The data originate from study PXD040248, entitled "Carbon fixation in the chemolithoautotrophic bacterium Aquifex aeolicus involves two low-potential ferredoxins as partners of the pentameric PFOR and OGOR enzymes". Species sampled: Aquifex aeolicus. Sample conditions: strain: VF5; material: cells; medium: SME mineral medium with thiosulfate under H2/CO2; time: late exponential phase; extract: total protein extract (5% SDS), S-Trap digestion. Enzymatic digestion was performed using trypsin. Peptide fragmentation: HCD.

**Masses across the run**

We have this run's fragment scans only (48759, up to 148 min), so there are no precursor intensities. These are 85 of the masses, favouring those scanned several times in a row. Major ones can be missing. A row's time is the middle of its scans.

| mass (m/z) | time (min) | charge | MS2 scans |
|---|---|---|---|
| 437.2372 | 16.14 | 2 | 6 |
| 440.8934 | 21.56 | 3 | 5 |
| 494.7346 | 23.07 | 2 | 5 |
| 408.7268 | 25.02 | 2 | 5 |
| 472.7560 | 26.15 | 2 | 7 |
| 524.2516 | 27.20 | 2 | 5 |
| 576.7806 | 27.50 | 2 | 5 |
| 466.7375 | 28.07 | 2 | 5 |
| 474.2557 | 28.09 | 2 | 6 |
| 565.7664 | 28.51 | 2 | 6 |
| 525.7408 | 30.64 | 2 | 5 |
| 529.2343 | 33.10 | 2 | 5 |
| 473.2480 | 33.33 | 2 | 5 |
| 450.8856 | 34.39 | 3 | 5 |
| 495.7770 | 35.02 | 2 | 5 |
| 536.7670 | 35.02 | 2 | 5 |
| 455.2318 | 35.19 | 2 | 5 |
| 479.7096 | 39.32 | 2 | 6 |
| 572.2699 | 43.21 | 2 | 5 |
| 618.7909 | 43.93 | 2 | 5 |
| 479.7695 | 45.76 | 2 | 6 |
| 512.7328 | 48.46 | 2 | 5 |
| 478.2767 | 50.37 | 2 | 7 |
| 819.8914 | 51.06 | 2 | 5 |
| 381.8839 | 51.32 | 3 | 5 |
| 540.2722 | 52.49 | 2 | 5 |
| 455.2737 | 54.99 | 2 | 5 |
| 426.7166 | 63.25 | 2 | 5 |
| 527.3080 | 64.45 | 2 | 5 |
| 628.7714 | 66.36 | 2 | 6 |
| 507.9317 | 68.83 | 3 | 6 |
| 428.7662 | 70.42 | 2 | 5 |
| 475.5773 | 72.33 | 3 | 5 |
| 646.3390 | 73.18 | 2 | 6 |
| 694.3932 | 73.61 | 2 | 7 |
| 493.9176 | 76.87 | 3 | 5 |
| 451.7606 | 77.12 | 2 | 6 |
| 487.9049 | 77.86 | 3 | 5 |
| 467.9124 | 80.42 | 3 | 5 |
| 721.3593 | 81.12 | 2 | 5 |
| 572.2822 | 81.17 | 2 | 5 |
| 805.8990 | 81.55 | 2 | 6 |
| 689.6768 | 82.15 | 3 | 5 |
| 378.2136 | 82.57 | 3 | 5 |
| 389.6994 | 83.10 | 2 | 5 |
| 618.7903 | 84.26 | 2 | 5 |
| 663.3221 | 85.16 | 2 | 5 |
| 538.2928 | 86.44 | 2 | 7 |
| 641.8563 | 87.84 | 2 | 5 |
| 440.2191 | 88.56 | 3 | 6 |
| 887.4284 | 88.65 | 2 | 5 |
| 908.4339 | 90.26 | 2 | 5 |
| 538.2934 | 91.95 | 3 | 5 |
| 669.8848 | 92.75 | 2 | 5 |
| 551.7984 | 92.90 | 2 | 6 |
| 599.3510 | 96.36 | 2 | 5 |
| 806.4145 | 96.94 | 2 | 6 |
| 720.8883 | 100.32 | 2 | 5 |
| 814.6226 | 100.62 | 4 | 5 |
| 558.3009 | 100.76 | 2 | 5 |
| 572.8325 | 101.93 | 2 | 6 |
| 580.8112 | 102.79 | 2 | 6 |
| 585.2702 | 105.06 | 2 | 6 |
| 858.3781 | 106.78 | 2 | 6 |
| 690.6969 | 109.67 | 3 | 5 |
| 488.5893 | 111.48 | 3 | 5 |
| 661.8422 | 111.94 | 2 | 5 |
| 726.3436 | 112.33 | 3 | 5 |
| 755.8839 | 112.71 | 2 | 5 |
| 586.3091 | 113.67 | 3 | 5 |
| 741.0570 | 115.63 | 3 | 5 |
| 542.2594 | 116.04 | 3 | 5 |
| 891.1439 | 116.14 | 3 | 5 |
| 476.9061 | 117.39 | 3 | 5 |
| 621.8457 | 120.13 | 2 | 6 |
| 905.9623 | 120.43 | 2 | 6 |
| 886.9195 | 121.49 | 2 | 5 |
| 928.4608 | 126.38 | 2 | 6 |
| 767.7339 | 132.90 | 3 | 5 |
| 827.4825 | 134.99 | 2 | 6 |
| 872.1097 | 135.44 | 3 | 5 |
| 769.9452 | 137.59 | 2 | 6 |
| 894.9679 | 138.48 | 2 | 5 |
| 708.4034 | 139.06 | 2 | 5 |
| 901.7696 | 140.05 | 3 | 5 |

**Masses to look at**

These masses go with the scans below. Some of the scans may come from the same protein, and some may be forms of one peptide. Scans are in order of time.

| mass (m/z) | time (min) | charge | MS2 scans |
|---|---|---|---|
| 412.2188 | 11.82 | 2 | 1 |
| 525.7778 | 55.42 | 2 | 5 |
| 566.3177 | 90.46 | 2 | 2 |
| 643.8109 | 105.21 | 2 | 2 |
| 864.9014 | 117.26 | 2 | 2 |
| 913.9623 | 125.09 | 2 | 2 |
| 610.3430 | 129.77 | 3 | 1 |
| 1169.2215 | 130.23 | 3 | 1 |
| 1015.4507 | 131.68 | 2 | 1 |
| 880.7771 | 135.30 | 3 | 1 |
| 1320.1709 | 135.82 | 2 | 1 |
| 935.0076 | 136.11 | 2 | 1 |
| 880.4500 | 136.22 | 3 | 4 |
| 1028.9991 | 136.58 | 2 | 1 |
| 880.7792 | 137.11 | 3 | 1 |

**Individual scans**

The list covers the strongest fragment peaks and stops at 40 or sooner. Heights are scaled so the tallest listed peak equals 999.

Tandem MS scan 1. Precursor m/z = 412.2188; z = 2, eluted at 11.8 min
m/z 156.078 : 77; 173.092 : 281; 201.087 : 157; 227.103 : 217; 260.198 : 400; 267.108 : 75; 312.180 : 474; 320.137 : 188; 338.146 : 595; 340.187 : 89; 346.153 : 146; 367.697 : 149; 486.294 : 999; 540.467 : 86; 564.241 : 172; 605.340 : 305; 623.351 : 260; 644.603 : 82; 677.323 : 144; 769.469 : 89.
Ranked matches:
1. AEHPELK (confidence 0.99)
Protein: Cytochrome c oxidase subunit I (coxA2, O67937)
Fragment matches: 173.09 a2 | 201.09 b2 | 227.10 int(PE) | 260.20 y2 | 267.11 int(EH) | 312.18 y5++ | 320.14 b3-H2O | 338.15 b3 | 340.19 int(PEL) | 367.70 y6-H2O++ | 486.29 y4 | 564.24 b5 | 605.34 y5-H2O | 623.35 y5 | 677.32 b6

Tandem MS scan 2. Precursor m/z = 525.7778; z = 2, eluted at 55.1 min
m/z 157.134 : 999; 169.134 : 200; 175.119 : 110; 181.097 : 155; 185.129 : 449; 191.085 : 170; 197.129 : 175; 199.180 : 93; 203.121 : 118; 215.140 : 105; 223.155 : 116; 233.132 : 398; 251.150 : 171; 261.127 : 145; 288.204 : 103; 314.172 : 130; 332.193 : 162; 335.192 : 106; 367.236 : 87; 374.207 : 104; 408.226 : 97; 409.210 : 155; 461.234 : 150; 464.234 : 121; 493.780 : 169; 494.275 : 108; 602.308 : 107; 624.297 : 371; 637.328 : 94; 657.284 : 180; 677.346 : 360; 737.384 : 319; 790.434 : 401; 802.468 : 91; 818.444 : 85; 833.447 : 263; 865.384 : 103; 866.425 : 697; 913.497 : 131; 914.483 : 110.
Ranked matches:
1. AIELYENAK (confidence 0.99)
Protein: Glycogen synthase (glgA, O66935)
Fragment matches: 157.13 a2 | 185.13 b2 | 314.17 b3 | 332.19 y3 | 461.23 y4 | 624.30 y5 | 737.38 y6 | 866.43 y7
Probable co-eluting peptide: M[+15.9949]LINVESTK, charge 2, m/z 525.78; its peaks: 261.13 b2 | 335.19 y3 | 464.23 y4 | 677.35 y6 | 790.43 y7

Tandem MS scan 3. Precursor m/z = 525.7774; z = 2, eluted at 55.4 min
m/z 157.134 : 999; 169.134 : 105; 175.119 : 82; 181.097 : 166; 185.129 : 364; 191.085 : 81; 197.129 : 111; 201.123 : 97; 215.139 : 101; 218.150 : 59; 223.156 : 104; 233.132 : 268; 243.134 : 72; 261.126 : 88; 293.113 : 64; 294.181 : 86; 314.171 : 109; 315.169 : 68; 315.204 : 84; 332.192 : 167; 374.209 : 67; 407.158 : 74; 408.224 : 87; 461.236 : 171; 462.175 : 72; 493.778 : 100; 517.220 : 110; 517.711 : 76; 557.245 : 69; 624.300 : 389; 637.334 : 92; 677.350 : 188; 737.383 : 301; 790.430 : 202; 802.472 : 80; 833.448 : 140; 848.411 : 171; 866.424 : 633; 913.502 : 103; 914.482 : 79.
Same precursor as scan 2 and at about the same time. The peaks in common include that scan's b2, b3, y3, y4, y5, y6 and y7.
Ranked matches:
1. AIELYENAK (confidence 0.99)
Protein: Glycogen synthase (glgA, O66935)
Fragment matches: 157.13 a2 | 185.13 b2 | 201.12 y2-NH3 | 215.14 int(IE-CO) | 218.15 y2 | 243.13 int(IE) | 293.11 int(YE) | 314.17 b3 | 315.17 y3-NH3 | 332.19 y3 | 407.16 int(YEN) | 461.24 y4 | 624.30 y5 | 737.38 y6 | 848.41 y7-H2O | 866.42 y7

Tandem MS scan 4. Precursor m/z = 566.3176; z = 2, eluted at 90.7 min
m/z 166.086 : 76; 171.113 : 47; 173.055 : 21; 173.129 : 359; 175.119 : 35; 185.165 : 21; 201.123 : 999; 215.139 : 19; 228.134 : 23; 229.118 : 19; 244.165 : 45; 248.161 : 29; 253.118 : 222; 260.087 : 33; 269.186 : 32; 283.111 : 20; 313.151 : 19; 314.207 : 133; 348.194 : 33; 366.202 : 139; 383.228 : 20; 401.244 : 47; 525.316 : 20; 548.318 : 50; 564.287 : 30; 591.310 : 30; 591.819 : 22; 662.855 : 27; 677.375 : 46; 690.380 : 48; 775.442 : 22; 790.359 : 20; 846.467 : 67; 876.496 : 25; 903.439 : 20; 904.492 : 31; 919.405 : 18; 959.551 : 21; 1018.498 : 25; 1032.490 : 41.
Ranked matches:
1. INNLINQFR (confidence 0.90)
Protein: histidine kinase (hksP3, O67052)
Fragment matches: 175.12 y1 | 228.13 b2 | 564.29 y4 | 677.38 y5 | 904.49 y7

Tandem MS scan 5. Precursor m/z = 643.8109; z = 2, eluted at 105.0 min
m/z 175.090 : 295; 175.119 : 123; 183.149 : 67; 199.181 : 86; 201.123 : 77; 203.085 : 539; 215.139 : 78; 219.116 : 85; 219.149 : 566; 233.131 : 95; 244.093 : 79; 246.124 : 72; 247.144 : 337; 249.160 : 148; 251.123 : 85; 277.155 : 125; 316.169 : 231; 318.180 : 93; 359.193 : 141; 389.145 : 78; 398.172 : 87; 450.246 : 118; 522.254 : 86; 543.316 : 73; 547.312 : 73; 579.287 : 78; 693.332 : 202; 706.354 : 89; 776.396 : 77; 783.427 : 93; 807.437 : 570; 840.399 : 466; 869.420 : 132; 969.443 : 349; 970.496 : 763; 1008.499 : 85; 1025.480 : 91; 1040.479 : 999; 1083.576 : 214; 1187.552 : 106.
Ranked matches:
1. VFAEFNEGFAR (confidence 0.99)
Protein: Glycogen synthase (glgA, O66935)
Fragment matches: 175.12 y1 | 219.15 a2 | 244.09 int(NE) | 247.14 b2 | 318.18 b3 | 450.25 y4 | 579.29 y5 | 693.33 y6 | 840.40 y7 | 969.44 y8 | 1040.48 y9 | 1187.55 y10
Probable co-eluting peptide: AMIYYPLTTGR, charge 2, m/z 643.33; its peaks: 203.09 b2 | 316.17 b3 | 807.44 y7 | 970.50 y8 | 1083.58 y9

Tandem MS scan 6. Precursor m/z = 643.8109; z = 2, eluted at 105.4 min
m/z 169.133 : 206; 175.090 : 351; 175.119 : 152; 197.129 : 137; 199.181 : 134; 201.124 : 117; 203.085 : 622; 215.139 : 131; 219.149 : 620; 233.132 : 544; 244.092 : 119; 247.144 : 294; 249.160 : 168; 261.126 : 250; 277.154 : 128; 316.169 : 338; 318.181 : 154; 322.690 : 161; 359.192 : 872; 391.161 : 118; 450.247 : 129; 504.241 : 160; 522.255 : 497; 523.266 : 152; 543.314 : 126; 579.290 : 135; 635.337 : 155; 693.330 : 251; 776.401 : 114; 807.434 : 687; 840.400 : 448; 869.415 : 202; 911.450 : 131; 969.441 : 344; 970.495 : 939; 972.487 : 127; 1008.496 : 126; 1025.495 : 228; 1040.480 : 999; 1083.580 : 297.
Same precursor as scan 5 and at about the same time. The peaks in common include that scan's b3, y1, y4, y5, y6, y7, y8 and y9.
Ranked matches:
1. VFAEFNEGFAR (confidence 0.99)
Protein: Glycogen synthase (glgA, O66935)
Fragment matches: 175.12 y1 | 219.15 a2 | 247.14 b2 | 318.18 b3 | 391.16 int(EFN) | 450.25 y4 | 579.29 y5 | 693.33 y6 | 840.40 y7 | 969.44 y8 | 1040.48 y9
Probable co-eluting peptide: AMIYYPLTTGR, charge 2, m/z 643.33; its peaks: 203.09 b2 | 316.17 b3 | 807.43 y7 | 970.50 y8 | 1083.58 y9

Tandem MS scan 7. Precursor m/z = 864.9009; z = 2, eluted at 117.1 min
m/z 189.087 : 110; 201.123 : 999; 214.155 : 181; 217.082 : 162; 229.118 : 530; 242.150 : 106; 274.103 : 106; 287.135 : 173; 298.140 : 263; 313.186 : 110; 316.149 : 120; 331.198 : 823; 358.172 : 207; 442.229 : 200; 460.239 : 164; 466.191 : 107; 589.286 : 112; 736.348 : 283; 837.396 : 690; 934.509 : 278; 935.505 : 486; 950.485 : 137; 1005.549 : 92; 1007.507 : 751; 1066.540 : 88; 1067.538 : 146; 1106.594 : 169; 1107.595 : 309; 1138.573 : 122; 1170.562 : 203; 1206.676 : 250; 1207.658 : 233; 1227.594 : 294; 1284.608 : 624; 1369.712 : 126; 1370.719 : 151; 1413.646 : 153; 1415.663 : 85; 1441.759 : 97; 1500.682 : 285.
Ranked matches:
1. DISEGGYGITFEEPSK (confidence 0.99)
Protein: Glycogen synthase (glgA, O66935)
Fragment matches: 189.09 int(SE-CO) | 201.12 a2 | 217.08 int(SE) | 229.12 b2 | 274.10 int(SEG) | 298.14 b3-H2O | 313.19 y3-H2O | 316.15 b3 | 331.20 y3 | 442.23 y4-H2O | 460.24 y4 | 589.29 y5 | 736.35 y6 | 837.40 y7 | 950.49 y8 | 1007.51 y9 | 1170.56 y10 | 1227.59 y11 | 1284.61 y12 | 1413.65 y13 | 1500.68 y14

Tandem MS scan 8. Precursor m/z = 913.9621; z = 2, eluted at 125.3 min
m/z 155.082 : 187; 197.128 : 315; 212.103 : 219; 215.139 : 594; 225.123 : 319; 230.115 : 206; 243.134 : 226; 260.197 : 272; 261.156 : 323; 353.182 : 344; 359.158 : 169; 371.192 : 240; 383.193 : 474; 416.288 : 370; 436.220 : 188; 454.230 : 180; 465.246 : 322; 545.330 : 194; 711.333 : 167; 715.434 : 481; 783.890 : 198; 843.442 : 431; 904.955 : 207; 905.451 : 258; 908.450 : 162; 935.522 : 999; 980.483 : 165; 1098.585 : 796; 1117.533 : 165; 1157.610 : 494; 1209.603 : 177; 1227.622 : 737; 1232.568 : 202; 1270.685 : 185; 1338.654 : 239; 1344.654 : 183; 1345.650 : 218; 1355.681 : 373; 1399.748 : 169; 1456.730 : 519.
Ranked matches:
1. EIQTQEYGYGLEGVLK (confidence 0.99)
Protein: Glycogen synthase (glgA, O66935)
Fragment matches: 212.10 int(QT-H2O) | 215.14 a2 | 225.12 b2-H2O | 230.12 int(QT) | 243.13 b2 | 260.20 y2 | 353.18 b3-H2O | 359.16 int(TQE) | 371.19 b3 | 416.29 y4 | 454.23 b4-H2O | 545.33 y5 | 711.33 b6-H2O | 715.43 y7 | 783.89 y14-H2O++ | 904.96 precursor-H2O++ | 905.45 precursor-NH3++ | 935.52 y9 | 1098.59 y10 | 1209.60 y11-H2O | 1227.62 y11 | 1338.65 y12-NH3 | 1355.68 y12 | 1456.73 y13

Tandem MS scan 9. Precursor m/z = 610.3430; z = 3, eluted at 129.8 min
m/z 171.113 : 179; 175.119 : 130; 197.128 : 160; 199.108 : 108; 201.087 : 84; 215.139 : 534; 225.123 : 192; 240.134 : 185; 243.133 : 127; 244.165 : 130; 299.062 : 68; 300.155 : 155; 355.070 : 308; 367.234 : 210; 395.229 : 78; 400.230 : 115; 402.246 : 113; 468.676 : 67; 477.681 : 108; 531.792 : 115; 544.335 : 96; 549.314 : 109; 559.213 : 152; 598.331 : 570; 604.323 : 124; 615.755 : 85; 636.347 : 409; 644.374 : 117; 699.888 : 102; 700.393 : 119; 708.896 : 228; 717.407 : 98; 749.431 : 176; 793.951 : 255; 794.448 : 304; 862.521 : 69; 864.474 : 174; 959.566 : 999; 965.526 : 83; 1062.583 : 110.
Ranked matches:
1. ELGIEAEKPLISFINR (confidence 0.99)
Protein: Glycogen synthase (glgA, O66935)
Fragment matches: 171.11 int(LG) | 175.12 y1 | 201.09 int(EA) | 215.14 a2 | 225.12 b2-H2O | 243.13 b2 | 300.16 b3 | 395.23 b4-H2O | 402.25 y3 | 531.79 b10-H2O++ | 544.34 y9++ | 549.31 y4 | 636.35 y5 | 644.37 y11++ | 699.89 y12-H2O++ | 700.39 y12-H2O++ iso1 | 708.90 y12++ | 749.43 y6 | 793.95 y14++ | 794.45 y14++ iso1 | 862.52 y7 | 959.57 y8 | 1062.58 b10-H2O
Probable co-eluting peptide: GVPTFLMALNR, charge 2, m/z 609.84; its peaks: 604.32 y5 | 717.41 y6 | 864.47 y7 | 965.53 y8

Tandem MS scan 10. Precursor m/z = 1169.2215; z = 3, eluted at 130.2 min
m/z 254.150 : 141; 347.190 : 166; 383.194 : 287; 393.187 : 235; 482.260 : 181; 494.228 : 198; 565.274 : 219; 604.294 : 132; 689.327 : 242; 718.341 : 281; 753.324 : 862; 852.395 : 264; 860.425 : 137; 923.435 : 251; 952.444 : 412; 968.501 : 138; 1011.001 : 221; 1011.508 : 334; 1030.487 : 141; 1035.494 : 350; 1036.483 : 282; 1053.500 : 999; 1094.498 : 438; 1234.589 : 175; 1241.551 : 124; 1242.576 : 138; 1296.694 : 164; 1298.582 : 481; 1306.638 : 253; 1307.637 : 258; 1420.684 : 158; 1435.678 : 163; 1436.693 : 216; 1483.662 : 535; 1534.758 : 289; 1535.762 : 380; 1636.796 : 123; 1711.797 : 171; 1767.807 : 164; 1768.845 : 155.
Ranked matches: no peptide assigned

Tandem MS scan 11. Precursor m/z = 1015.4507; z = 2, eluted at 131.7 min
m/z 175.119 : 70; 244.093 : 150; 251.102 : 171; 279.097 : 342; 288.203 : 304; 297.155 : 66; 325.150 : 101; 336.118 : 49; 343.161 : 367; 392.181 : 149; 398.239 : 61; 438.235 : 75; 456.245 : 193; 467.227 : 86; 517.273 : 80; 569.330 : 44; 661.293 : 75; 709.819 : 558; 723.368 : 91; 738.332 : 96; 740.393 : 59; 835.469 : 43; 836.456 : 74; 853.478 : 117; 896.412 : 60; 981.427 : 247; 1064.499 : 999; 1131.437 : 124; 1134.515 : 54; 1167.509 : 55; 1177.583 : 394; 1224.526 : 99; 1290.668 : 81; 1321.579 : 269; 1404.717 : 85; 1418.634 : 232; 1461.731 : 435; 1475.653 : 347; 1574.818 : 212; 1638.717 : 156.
Ranked matches:
1. DYIYGPPGWGYEDNDIR (confidence 0.99)
Protein: Glycogen synthase (glgA, O66935)
Fragment matches: 175.12 y1 | 251.10 a2 | 279.10 b2 | 288.20 y2 | 392.18 b3 | 517.27 y4 | 661.29 y11++ | 709.82 y12++ | 738.33 y13++ | 981.43 y8 | 1167.51 y9 | 1224.53 y10 | 1321.58 y11 | 1418.63 y12 | 1475.65 y13 | 1638.72 y14
Probable co-eluting peptide: ENVIIGNIIPAGTGVDEYR, charge 2, m/z 1015.53; its peaks: 244.09 b2 | 343.16 b3 | 456.25 b4 | 467.23 y3 | 569.33 b5 | 740.39 b7 | 853.48 b8 | 896.41 y8 | 1064.50 y10 | 1177.58 y11 | 1290.67 y12 | 1404.72 y13 | 1461.73 y14 | 1574.82 y15

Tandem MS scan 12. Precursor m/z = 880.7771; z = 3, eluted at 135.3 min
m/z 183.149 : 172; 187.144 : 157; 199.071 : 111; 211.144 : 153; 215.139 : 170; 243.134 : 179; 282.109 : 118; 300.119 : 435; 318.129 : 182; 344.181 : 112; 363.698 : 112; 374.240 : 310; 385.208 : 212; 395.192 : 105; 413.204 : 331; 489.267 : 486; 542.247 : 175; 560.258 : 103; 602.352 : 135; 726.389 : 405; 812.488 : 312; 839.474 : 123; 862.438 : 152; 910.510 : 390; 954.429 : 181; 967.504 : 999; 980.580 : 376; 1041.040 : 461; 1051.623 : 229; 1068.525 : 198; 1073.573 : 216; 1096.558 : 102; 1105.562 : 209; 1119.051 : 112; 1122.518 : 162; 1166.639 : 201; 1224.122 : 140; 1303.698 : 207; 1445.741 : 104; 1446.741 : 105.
Ranked matches:
1. ESTLEFPIADAYHDAPAPLLN[+0.9840]NLK (confidence 0.95)
Protein: Cytochrome c oxidase subunit I (coxA2, O67937)
Fragment matches: 183.15 int(PI-CO) | 187.14 int(TL-CO) | 199.07 b2-H2O | 211.14 int(PI) | 215.14 int(TL) | 243.13 int(LE) | 300.12 b3-H2O | 318.13 b3 | 344.18 int(TLE) | 374.24 y3 | 413.20 b4-H2O | 489.27 y4 | 542.25 b5-H2O | 560.26 b5 | 602.35 y5 | 812.49 y7 | 862.44 y16++ | 967.50 y18++ | 980.58 y9 | 1041.04 y19++ | 1051.62 y10 | 1096.56 y20-H2O++ | 1105.56 y20++ | 1166.64 y11 | 1303.70 y12

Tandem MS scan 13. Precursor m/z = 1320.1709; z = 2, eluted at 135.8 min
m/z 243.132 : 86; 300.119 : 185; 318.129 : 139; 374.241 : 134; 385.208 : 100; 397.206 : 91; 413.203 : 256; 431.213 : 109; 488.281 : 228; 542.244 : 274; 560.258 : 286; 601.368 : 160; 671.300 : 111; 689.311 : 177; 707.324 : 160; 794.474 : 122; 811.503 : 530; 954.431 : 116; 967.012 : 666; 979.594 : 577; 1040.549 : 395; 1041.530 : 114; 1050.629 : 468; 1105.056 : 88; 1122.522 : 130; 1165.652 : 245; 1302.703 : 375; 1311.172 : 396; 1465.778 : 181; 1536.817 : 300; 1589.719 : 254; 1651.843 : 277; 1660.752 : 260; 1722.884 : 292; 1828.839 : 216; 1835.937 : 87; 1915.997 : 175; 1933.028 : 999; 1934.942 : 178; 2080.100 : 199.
Relative to scan 12, this peptide measures about 0.98 Da lighter. Shared peaks include scan 12's b3, b5 and y3. Moved by the same mass: scan 12's y4 to 488.28, y5 to 601.37, y7 to 811.50, y9 to 979.59, y10 to 1050.63.
Ranked matches:
1. ESTLEFPIADAYHDAPAPLLNNLK (confidence 0.99)
Protein: Cytochrome c oxidase subunit I (coxA2, O67937)
Fragment matches: 243.13 int(LE) | 300.12 b3-H2O | 318.13 b3 | 374.24 y3 | 397.21 int(PIAD) | 413.20 b4-H2O | 431.21 b4 | 488.28 y4 | 542.24 b5-H2O | 560.26 b5 | 601.37 y5 | 689.31 b6-H2O | 707.32 b6 | 794.47 y7-NH3 | 811.50 y7 | 954.43 b18-H2O++ | 967.01 y18++ | 979.59 y9 | 1040.55 y19++ | 1050.63 y10 | 1105.06 y20++ | 1165.65 y11 | 1302.70 y12 | 1311.17 precursor-H2O++ | 1465.78 y13 | 1536.82 y14 | 1589.72 b14 | 1651.84 y15 | 1660.75 b15 | 1722.88 y16 | 1828.84 b17 | 1916.00 y18-NH3 | 1933.03 y18 | 2080.10 y19

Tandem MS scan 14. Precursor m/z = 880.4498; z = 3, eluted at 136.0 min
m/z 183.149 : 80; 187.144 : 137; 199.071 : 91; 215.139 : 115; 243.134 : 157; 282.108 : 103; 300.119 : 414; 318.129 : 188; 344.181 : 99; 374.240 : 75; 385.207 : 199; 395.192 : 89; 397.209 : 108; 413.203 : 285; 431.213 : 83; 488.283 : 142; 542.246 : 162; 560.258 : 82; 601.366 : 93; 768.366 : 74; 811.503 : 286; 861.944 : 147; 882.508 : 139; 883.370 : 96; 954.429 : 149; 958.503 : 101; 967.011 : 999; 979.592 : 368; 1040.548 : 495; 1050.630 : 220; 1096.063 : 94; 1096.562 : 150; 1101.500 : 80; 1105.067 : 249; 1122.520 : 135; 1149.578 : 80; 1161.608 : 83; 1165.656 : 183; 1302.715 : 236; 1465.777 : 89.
Same neutral mass as scan 13, in a different charge state and at about the same time. Shared peaks include that scan's y9, y10, y11, y12, y13, y18++, y19++ and y20++.
Ranked matches:
1. ESTLEFPIADAYHDAPAPLLNNLK (confidence 0.99)
Protein: Cytochrome c oxidase subunit I (coxA2, O67937)
Fragment matches: 187.14 int(TL-CO) | 199.07 b2-H2O | 215.14 int(TL) | 243.13 int(LE) | 300.12 b3-H2O | 318.13 b3 | 344.18 int(TLE) | 374.24 y3 | 397.21 int(PIAD) | 413.20 b4-H2O | 431.21 b4 | 488.28 y4 | 542.25 b5-H2O | 560.26 b5 | 601.37 y5 | 811.50 y7 | 861.94 y16++ | 958.50 y18-NH3++ | 967.01 y18++ | 979.59 y9 | 1040.55 y19++ | 1050.63 y10 | 1096.06 y20-H2O++ | 1096.56 y20-NH3++ | 1105.07 y20++ | 1161.61 y21++ | 1165.66 y11 | 1302.72 y12 | 1465.78 y13

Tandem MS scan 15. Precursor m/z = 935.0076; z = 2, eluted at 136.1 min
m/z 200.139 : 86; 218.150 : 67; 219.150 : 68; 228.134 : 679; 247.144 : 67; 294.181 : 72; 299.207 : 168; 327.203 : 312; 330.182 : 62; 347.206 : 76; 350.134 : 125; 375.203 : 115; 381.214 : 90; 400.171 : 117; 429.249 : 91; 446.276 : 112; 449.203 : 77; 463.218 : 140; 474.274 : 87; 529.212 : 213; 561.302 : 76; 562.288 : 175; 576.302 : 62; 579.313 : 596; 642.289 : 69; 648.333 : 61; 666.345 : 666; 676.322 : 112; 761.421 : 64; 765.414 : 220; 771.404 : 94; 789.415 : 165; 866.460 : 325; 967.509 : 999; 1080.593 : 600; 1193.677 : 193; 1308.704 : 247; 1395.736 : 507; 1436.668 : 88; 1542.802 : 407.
Ranked matches:
1. GGIVFSDLITTVSPTYAK (confidence 0.99)
Protein: Glycogen synthase (glgA, O66935)
Fragment matches: 200.14 a3 | 218.15 y2 | 219.15 int(VF-CO) | 228.13 b3 | 247.14 int(VF) | 299.21 a4 | 327.20 b4 | 350.13 int(FSD) | 381.21 y3 | 446.28 a5 | 449.20 int(VFSD) | 463.22 int(FSDL) | 474.27 b5 | 561.30 b6 | 562.29 y5-NH3 | 579.31 y5 | 648.33 y6-H2O | 666.35 y6 | 761.42 a8 | 765.41 y7 | 771.40 b8-H2O | 789.42 b8 | 866.46 y8 | 967.51 y9 | 1080.59 y10 | 1193.68 y11 | 1308.70 y12 | 1395.74 y13 | 1542.80 y14

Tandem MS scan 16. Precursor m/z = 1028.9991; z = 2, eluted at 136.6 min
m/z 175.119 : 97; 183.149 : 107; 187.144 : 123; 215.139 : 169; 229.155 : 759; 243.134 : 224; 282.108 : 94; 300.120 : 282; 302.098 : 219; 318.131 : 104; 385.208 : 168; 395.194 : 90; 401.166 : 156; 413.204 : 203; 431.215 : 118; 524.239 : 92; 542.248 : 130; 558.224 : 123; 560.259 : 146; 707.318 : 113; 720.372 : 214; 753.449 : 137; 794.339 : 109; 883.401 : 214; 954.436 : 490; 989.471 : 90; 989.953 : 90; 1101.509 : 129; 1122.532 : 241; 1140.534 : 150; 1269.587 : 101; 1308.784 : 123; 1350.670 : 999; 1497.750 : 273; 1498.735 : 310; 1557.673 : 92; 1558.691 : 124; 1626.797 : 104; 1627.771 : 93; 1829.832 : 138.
Relative to scan 13, this peptide measures about 582.34 Da lighter. Recurring here: scan 13's b3, b4, b5 and b6. Shifted by that mass: scan 13's y7 to 229.16 (y2 here), y12 to 720.37 (y7 here), y16 to 1140.53 (y11 here), y18 to 1350.67 (y13 here), y19 to 1497.75 (y14 here).
Ranked matches:
1. ESTLEFPIADAYHDAPAPL (confidence 0.90)
Protein: Cytochrome c oxidase subunit I (coxA2, O67937)
Fragment matches: 187.14 int(TL-CO) | 215.14 int(TL) | 229.16 y2 | 243.13 int(LE) | 300.12 b3-H2O | 318.13 b3 | 413.20 b4-H2O | 431.22 b4 | 542.25 b5-H2O | 560.26 b5 | 707.32 b6 | 720.37 y7 | 954.44 b18-H2O++ | 1122.53 y11-H2O | 1140.53 y11 | 1350.67 y13 | 1497.75 y14 | 1626.80 y15

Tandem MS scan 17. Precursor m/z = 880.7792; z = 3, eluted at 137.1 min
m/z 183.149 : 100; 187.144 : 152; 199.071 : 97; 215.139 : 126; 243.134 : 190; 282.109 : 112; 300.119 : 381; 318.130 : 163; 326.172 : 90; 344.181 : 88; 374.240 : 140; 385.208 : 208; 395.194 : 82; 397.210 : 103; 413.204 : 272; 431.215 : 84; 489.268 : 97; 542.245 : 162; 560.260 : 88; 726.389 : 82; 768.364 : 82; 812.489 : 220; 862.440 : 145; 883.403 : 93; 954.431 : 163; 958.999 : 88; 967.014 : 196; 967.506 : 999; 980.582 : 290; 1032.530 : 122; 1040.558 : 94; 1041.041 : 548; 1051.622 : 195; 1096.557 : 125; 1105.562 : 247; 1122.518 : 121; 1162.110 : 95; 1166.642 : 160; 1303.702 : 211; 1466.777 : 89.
Same precursor as scan 12, but 2 min later. Recurring here: that scan's y9, y10, y11, y12, y16++, y18++, y19++ and y20++.
Ranked matches:
1. ESTLEFPIADAYHDAPAPLLN[+0.9840]NLK (confidence 0.95)
Protein: Cytochrome c oxidase subunit I (coxA2, O67937)
Fragment matches: 187.14 int(TL-CO) | 199.07 b2-H2O | 215.14 int(TL) | 243.13 int(LE) | 300.12 b3-H2O | 318.13 b3 | 326.17 int(TLE-H2O) | 344.18 int(TLE) | 374.24 y3 | 397.21 int(PIAD) | 413.20 b4-H2O | 431.22 b4 | 489.27 y4 | 542.25 b5-H2O | 560.26 b5 | 812.49 y7 | 862.44 y16++ | 959.00 y18-NH3++ | 967.51 y18++ | 980.58 y9 | 1032.53 y19-NH3++ | 1041.04 y19++ | 1051.62 y10 | 1096.56 y20-H2O++ | 1105.56 y20++ | 1162.11 y21++ | 1166.64 y11 | 1303.70 y12 | 1466.78 y13

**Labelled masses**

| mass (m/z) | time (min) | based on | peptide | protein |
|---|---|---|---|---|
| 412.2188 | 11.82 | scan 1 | AEHPELK | coxA2 |
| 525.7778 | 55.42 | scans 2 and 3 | AIELYENAK | glgA |
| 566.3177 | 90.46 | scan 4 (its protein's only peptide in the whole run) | INNLINQFR | hksP3 (rests on one peptide) |
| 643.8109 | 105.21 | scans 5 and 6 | VFAEFNEGFAR | glgA |
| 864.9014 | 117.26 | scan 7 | DISEGGYGITFEEPSK | glgA |
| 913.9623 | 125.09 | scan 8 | EIQTQEYGYGLEGVLK | glgA |
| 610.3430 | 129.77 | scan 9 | ELGIEAEKPLISFINR | glgA |
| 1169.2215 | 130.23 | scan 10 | unknown | - |
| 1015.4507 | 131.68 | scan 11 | DYIYGPPGWGYEDNDIR | glgA |
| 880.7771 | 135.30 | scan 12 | ESTLEFPIADAYHDAPAPLLN[+0.9840]NLK | coxA2 |
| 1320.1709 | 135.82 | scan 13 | ESTLEFPIADAYHDAPAPLLNNLK | coxA2 |
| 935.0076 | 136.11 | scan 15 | GGIVFSDLITTVSPTYAK | glgA |
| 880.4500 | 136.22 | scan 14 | ESTLEFPIADAYHDAPAPLLNNLK | coxA2 |
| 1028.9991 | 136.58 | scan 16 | ESTLEFPIADAYHDAPAPL | coxA2 |
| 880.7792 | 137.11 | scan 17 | ESTLEFPIADAYHDAPAPLLN[+0.9840]NLK | coxA2 |

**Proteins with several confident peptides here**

- Scans 1, 12, 13, 14, 16 and 17: 3 peptides of Cytochrome c oxidase subunit I (coxA2, O67937). These scans cover residues 317-323 and 503-526 of its 592 residues.
- Scans 2, 3, 5, 6, 7, 8, 9, 11 and 15: 7 peptides of Glycogen synthase (glgA, O66935). These scans cover residues 90-106, 196-229, 277-292, 340-350, 396-411 and 421-429 of its 463 residues.